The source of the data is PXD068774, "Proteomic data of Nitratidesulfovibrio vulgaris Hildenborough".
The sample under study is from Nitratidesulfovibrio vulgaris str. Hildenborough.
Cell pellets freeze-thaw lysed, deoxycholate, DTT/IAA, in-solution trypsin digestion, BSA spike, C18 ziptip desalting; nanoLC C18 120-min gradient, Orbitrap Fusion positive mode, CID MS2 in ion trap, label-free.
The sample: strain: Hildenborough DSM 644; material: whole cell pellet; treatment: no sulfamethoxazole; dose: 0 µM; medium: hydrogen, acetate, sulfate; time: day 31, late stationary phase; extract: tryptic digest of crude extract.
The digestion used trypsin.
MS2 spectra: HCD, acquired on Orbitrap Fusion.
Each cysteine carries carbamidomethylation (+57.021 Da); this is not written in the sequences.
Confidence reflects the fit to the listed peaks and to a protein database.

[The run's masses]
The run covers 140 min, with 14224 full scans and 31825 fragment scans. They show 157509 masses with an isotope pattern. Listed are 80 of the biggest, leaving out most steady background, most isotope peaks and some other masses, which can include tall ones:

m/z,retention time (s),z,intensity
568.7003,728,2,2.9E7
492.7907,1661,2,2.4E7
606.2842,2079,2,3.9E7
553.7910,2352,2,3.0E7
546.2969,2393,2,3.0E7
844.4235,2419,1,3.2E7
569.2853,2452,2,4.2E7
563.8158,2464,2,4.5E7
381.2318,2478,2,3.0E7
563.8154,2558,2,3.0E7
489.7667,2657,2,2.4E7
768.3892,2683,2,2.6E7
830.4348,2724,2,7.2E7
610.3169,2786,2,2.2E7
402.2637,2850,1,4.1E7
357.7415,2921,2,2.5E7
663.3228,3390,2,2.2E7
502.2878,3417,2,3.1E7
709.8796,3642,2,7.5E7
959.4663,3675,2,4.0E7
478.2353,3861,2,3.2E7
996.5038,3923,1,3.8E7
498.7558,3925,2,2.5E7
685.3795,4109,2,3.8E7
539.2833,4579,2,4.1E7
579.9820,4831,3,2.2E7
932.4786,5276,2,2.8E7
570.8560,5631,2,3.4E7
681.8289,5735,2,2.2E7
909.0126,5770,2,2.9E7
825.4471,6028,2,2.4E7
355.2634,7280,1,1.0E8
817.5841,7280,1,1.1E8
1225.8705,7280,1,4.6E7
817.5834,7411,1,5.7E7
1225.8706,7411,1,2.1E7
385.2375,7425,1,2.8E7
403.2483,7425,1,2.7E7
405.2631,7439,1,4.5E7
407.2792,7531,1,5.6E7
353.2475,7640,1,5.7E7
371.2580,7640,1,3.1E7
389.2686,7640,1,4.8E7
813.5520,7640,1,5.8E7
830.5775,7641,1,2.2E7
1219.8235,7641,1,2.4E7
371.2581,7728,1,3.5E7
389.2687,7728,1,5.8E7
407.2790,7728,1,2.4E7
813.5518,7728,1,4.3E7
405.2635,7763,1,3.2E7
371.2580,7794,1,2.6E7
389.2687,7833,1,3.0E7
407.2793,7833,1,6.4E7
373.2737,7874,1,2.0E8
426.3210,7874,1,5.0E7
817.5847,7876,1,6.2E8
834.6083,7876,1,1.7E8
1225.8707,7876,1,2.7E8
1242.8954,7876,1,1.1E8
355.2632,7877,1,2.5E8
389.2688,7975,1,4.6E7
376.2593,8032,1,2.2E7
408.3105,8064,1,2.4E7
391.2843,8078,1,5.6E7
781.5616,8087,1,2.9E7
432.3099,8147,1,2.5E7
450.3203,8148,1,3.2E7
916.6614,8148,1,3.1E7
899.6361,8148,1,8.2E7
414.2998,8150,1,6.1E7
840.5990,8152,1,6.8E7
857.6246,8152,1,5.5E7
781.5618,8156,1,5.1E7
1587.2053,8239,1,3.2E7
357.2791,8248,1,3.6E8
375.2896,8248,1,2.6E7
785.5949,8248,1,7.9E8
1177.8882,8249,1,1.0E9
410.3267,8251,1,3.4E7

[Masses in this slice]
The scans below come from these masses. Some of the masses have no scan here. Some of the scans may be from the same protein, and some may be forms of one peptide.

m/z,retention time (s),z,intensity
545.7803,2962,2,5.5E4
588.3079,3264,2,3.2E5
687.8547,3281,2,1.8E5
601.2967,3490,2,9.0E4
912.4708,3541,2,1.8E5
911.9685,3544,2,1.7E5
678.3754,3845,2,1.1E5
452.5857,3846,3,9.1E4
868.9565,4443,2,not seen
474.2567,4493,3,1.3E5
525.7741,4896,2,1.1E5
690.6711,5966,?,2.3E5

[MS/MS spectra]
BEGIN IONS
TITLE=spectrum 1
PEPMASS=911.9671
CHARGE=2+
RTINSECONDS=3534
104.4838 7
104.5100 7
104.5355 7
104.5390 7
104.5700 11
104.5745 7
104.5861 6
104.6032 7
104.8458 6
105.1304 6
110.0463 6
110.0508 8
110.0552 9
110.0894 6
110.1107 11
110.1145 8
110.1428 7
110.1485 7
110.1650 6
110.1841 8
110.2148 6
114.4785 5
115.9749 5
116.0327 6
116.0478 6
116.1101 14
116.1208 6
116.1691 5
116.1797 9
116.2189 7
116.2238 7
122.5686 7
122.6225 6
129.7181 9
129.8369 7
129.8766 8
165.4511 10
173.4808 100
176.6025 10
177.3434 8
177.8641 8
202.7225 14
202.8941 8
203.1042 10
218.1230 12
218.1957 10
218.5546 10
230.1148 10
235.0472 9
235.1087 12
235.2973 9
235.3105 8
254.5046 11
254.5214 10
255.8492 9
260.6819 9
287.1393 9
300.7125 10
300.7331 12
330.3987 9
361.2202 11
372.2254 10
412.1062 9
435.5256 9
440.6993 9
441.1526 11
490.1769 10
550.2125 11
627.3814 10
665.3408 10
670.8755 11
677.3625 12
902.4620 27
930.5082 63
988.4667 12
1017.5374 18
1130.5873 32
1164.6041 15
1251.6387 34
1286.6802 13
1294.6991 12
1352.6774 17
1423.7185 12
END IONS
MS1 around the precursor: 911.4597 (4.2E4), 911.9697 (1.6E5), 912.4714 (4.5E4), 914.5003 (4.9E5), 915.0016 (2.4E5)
Annotation: {"677.3625": "y7", "930.5082": "y10", "1017.5374": "y11", "1164.6041": "y12", "1251.6387": "y13", "1352.6774": "y14", "1423.7185": "y15", "230.1148": "b2", "287.1393": "b3"}
Leading candidate: TQGLATSFSPGVTGTVSGR
Reliability: 99%
Source protein: Type 3 secretion system secretin (sctC, Q72WH7)

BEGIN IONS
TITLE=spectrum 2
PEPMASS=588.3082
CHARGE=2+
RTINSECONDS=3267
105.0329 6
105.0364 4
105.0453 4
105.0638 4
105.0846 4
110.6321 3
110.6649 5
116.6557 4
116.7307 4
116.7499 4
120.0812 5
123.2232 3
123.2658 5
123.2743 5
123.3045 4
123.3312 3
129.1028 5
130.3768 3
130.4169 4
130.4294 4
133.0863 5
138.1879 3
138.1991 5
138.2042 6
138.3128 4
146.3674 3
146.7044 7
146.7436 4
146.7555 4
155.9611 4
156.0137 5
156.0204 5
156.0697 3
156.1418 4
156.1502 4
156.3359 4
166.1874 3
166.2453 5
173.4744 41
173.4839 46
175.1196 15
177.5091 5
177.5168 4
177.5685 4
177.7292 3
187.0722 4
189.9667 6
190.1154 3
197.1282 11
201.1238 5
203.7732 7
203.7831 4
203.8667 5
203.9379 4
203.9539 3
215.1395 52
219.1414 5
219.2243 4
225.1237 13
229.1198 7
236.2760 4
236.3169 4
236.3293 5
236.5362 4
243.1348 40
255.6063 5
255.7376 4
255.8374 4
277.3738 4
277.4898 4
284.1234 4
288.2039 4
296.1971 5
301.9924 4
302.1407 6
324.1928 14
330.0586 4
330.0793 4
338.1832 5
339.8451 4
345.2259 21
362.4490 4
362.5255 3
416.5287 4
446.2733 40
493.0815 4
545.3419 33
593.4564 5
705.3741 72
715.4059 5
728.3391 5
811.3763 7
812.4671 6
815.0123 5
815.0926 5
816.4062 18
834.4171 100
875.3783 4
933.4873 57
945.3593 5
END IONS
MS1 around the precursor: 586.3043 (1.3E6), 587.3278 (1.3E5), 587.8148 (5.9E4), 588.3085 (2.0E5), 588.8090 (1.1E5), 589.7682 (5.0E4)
Annotation: {"175.1196": "y1", "288.2039": "y2", "345.2259": "y3", "446.2733": "y4", "545.3419": "y5", "705.3741": "y6", "834.4171": "y7", "933.4873": "y8", "243.1348": "b2", "816.4062": "y7-H2O", "225.1237": "b2-H2O", "324.1928": "b3-H2O", "215.1395": "a2", "201.1238": "internal-VT", "229.1198": "internal-VE"}
Leading candidate: ELVECVTGLR
Reliability: 99%
Source protein: Branched chain amino acid ABC transporter, ATP-binding protein (DVU_1070, Q72D59)

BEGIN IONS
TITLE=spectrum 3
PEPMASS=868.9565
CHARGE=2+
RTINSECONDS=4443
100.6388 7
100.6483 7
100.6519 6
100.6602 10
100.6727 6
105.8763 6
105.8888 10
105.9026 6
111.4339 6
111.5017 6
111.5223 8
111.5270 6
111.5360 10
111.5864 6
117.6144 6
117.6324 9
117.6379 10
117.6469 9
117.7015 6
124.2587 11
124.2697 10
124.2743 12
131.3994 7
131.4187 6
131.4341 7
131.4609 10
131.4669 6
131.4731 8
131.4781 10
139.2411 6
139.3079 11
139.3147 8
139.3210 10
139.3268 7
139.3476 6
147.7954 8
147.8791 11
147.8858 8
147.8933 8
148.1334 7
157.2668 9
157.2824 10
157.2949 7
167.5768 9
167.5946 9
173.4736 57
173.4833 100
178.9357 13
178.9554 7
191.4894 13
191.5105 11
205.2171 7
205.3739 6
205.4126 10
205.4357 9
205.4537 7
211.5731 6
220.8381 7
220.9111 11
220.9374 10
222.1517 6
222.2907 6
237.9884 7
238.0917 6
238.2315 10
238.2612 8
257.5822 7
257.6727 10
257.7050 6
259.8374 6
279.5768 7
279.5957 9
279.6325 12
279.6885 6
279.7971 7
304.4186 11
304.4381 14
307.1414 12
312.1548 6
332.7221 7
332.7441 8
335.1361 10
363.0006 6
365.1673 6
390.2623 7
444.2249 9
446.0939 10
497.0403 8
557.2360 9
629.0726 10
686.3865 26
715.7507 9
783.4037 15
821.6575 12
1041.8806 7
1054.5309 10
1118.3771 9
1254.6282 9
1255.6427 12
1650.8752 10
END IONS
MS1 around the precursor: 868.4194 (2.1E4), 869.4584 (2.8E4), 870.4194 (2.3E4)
Annotation: {"444.2249": "y4", "783.4037": "y7", "1054.5309": "y10"}
Leading candidate: EVILEVAAEPLEPGDR
Reliability: 45%
Alternatives: none of these - 55%
Source protein: Branched chain amino acid ABC transporter, ATP-binding protein (DVU_1070, Q72D59), if the peptide is right

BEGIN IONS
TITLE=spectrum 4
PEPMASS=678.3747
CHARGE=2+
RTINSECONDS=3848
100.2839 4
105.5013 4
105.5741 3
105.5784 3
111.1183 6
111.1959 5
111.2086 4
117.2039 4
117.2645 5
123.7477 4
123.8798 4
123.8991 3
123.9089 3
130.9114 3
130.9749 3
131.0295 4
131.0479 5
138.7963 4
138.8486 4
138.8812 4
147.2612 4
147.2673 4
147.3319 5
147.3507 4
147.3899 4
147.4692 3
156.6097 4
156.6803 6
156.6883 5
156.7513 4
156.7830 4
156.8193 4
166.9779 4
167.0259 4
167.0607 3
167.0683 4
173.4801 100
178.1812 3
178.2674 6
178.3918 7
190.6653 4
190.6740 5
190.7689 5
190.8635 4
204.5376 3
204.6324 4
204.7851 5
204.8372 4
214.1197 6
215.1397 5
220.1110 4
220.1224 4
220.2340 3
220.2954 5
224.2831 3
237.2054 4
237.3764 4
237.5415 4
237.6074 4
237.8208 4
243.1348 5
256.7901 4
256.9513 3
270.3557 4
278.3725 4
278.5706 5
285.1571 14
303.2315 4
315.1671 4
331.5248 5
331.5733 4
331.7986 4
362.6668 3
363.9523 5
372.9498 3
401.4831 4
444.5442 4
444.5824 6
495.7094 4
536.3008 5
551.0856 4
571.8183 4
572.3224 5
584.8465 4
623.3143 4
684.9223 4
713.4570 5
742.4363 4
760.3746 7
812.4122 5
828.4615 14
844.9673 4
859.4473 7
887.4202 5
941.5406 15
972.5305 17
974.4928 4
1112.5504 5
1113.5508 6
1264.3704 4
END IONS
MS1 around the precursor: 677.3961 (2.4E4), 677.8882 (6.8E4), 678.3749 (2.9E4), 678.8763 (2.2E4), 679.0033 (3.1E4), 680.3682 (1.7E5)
Annotation: {"623.3143": "y5", "760.3746": "y6", "859.4473": "y7", "972.5305": "y8", "536.3008": "y9 2+", "571.8183": "y10 2+", "214.1197": "b2", "285.1571": "b3", "572.3224": "y10 2+ iso1"}
Leading candidate: VNAVIVHDAVYR
Reliability: 90%
Source protein: Type 3 secretion system secretin (sctC, Q72WH7)

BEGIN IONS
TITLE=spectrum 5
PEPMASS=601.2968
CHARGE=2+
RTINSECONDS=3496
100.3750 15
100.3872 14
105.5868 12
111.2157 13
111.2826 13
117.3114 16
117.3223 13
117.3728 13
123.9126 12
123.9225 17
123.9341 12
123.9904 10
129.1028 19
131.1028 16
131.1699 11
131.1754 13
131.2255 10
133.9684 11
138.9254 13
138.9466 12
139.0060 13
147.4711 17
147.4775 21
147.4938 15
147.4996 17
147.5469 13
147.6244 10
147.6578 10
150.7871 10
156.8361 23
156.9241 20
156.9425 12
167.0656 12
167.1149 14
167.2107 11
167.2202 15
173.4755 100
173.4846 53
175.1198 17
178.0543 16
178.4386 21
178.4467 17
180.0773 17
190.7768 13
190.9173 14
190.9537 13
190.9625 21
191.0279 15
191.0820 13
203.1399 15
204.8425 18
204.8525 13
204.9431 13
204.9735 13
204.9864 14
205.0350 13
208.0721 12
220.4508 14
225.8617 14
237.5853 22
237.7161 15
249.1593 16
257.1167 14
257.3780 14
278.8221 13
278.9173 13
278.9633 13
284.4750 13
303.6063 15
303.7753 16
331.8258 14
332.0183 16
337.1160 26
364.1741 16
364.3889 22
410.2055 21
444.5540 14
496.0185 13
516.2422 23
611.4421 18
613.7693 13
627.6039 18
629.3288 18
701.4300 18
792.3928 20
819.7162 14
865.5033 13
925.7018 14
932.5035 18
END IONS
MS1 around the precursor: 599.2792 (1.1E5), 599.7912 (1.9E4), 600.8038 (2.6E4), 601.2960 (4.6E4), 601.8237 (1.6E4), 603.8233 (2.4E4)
Annotation: {"175.1198": "y1", "516.2422": "y4", "629.3288": "y5", "792.3928": "y6", "410.2055": "b5", "208.0721": "b3-H2O"}
Leading candidate: (-17.03)-QGGLAYIPEDR
Reliability: 90%
Source protein: Branched chain amino acid ABC transporter, ATP-binding protein (DVU_1070, Q72D59)

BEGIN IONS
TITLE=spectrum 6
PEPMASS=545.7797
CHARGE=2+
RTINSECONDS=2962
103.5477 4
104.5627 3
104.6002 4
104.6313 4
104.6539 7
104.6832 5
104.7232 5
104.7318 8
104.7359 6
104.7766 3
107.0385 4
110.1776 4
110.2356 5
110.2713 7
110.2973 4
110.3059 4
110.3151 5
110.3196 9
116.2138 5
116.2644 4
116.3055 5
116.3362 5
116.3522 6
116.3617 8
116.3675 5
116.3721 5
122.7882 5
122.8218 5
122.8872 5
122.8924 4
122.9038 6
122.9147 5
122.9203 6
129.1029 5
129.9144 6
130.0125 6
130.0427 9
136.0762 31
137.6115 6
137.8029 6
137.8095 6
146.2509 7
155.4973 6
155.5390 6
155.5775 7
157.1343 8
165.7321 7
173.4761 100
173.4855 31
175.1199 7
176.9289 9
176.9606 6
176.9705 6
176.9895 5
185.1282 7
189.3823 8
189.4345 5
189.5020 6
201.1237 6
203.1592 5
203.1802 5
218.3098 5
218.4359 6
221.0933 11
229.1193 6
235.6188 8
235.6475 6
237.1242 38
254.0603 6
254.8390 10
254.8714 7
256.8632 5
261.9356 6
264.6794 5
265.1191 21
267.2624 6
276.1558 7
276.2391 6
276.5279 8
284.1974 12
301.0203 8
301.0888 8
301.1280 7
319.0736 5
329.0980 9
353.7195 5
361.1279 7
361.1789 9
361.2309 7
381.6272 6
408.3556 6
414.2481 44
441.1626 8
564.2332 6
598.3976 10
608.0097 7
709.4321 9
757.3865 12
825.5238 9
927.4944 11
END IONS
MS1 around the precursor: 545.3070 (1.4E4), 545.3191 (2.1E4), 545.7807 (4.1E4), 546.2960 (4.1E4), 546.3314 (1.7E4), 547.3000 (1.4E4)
Annotation: {"175.1199": "y1", "414.2481": "y4", "757.3865": "y7", "927.4944": "y9", "221.0933": "b2", "136.0762": "Y immonium"}
Leading candidate: YGLDIDPAAR
Reliability: 90%
Source protein: Branched chain amino acid ABC transporter, ATP-binding protein (DVU_1070, Q72D59)

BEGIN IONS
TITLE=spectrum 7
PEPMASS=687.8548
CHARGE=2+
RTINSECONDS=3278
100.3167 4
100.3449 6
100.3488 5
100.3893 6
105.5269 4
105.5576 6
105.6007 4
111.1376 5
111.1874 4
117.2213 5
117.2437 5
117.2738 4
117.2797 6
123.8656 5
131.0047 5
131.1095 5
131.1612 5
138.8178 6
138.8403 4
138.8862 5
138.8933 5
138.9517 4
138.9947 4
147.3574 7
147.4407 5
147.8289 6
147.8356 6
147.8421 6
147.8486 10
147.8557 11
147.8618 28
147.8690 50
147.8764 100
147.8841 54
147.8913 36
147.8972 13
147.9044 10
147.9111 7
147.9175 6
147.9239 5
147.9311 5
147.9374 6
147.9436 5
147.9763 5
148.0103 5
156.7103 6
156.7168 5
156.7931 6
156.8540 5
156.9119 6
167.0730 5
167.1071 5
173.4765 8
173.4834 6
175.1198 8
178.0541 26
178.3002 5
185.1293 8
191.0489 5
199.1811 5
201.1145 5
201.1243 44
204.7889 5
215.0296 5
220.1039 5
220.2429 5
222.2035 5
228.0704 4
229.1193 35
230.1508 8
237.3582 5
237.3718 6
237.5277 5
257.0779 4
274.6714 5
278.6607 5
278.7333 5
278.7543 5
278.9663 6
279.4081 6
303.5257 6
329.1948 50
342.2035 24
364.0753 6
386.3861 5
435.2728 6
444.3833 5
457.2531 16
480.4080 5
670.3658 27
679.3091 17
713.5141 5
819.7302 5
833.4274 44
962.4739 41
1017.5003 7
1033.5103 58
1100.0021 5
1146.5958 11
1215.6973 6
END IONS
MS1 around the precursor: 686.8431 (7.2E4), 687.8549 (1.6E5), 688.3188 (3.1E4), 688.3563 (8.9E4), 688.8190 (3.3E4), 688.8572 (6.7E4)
Annotation: {"175.1198": "y1", "329.1948": "y3", "457.2531": "y4", "670.3658": "y6", "833.4274": "y7", "962.4739": "y8", "1033.5103": "y9", "1146.5958": "y10", "229.1193": "b2", "342.2035": "b3", "201.1243": "a2"}
Leading candidate: DILAEYNVQPGR
Reliability: 99%
Source protein: Branched chain amino acid ABC transporter, ATP-binding protein (DVU_1070, Q72D59)

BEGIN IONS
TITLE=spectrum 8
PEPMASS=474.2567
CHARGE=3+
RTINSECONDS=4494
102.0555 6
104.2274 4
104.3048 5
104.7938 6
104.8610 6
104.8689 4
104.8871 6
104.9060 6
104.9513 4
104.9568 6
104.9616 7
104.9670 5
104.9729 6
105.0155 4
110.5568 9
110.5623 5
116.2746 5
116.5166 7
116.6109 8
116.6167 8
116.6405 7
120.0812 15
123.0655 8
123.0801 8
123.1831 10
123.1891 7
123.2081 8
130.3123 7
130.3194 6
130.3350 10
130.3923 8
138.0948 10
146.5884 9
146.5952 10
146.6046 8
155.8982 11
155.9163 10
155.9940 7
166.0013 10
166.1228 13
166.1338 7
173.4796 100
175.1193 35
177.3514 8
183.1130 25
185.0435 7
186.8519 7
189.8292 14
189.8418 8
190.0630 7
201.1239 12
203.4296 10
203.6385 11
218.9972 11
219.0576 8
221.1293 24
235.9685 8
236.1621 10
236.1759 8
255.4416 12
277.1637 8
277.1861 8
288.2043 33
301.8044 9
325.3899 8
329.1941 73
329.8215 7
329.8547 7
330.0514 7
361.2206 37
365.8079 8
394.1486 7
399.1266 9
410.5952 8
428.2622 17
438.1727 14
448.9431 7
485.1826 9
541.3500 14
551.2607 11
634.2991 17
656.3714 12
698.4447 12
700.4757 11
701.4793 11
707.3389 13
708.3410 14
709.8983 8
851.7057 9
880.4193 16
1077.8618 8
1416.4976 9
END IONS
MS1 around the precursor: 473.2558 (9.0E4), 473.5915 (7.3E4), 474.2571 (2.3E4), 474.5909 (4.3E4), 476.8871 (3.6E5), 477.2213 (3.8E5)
Annotation: {"175.1193": "y1", "329.1941": "y3", "428.2622": "y4", "541.3500": "y5", "656.3714": "y6", "438.1727": "b4", "551.2607": "b5", "880.4193": "b8", "634.2991": "b6-H2O"}
Leading candidate: ANHDITLDIVPGR
Reliability: 99%
Source protein: Branched chain amino acid ABC transporter, ATP-binding protein (DVU_1070, Q72D59)

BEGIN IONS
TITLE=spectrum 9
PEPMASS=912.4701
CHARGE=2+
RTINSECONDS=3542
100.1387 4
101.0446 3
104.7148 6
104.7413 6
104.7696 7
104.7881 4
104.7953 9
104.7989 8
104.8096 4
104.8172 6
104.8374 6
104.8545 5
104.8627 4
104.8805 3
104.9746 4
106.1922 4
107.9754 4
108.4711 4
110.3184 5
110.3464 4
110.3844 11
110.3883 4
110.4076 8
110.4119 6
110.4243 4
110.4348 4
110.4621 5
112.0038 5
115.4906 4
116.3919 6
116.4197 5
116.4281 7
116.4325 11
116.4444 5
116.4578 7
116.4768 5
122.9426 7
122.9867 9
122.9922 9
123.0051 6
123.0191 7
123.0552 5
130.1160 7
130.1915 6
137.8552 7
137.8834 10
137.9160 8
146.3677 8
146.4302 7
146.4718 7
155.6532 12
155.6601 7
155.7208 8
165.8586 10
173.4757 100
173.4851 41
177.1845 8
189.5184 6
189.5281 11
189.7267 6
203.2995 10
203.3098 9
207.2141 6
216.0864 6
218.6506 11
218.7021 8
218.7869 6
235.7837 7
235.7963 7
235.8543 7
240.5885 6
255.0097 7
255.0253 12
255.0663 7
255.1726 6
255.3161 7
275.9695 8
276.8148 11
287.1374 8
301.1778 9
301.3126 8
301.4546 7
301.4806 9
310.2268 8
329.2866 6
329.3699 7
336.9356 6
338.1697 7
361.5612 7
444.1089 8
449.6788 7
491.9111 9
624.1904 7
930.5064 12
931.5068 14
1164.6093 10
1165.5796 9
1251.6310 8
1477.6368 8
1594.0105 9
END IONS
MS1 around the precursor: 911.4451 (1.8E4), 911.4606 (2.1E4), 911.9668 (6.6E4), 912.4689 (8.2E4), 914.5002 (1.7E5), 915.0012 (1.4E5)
Annotation: {"930.5064": "y10", "1164.6093": "y12", "1251.6310": "y13", "287.1374": "b3", "931.5068": "y10 iso1"}
Leading candidate: TQGLATSFSPGVTGTVSGR at M+1
Reliability: 45%
Alternatives: none of these - 55%
Source protein: Type 3 secretion system secretin (sctC, Q72WH7), if the peptide is right

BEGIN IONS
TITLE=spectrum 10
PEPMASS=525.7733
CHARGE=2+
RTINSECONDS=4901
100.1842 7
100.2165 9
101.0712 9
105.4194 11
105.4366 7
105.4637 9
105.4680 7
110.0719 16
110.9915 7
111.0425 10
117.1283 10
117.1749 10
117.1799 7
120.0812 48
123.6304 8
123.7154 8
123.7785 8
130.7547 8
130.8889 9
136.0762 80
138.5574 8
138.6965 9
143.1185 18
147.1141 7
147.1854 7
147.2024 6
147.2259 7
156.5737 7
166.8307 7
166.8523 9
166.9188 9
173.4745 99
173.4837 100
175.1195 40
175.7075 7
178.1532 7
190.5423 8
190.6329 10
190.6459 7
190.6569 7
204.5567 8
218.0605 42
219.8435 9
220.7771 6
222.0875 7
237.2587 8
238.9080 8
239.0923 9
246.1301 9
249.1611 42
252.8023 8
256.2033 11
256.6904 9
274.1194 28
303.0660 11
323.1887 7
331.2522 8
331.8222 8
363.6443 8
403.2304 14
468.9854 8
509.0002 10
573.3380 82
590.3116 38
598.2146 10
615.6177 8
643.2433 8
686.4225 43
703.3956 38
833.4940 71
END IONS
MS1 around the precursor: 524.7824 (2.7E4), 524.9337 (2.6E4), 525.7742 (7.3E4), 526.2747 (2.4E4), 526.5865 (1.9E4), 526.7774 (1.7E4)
Annotation: {"175.1195": "y1", "403.2304": "y3", "573.3380": "y5", "686.4225": "y6", "833.4940": "y7", "218.0605": "b2", "120.0812": "F immonium"}
Leading candidate: GCFIGLLDR
Reliability: 99%
Source protein: Branched chain amino acid ABC transporter, ATP-binding protein (DVU_1070, Q72D59)

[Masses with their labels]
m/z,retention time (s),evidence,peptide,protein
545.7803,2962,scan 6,YGLDIDPAAR,"Branched chain amino acid ABC transporter, ATP-binding protein (Q72D59)"
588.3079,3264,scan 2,ELVECVTGLR,"Branched chain amino acid ABC transporter, ATP-binding protein (Q72D59)"
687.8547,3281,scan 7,DILAEYNVQPGR,"Branched chain amino acid ABC transporter, ATP-binding protein (Q72D59)"
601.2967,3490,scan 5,(-17.03)-QGGLAYIPEDR,"Branched chain amino acid ABC transporter, ATP-binding protein (Q72D59)"
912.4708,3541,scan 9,TQGLATSFSPGVTGTVSGR at M+1 (only a guess),"sctC, if the peptide is right"
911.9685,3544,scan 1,TQGLATSFSPGVTGTVSGR,sctC
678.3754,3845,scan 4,VNAVIVHDAVYR,sctC
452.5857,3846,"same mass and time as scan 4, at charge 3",VNAVIVHDAVYR,sctC
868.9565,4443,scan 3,EVILEVAAEPLEPGDR (only a guess),"Branched chain amino acid ABC transporter, ATP-binding protein (Q72D59), if the peptide is right"
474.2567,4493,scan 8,ANHDITLDIVPGR,"Branched chain amino acid ABC transporter, ATP-binding protein (Q72D59)"
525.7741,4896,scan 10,GCFIGLLDR,"Branched chain amino acid ABC transporter, ATP-binding protein (Q72D59)"
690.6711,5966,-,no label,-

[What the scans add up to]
- Scans 1 and 4: 2 peptides of Type 3 secretion system secretin (sctC, Q72WH7). These scans cover residues 39-57 and 266-277 of its 624 residues. Scan 9 may belong here too.
- Scans 2, 5, 6, 7, 8 and 10: 6 peptides of Branched chain amino acid ABC transporter, ATP-binding protein (DVU_1070, Q72D59). These scans cover residues 16-28, 122-131, 287-296, 320-330, 370-381 and 463-471 of its 491 residues. Scan 3 may belong here too.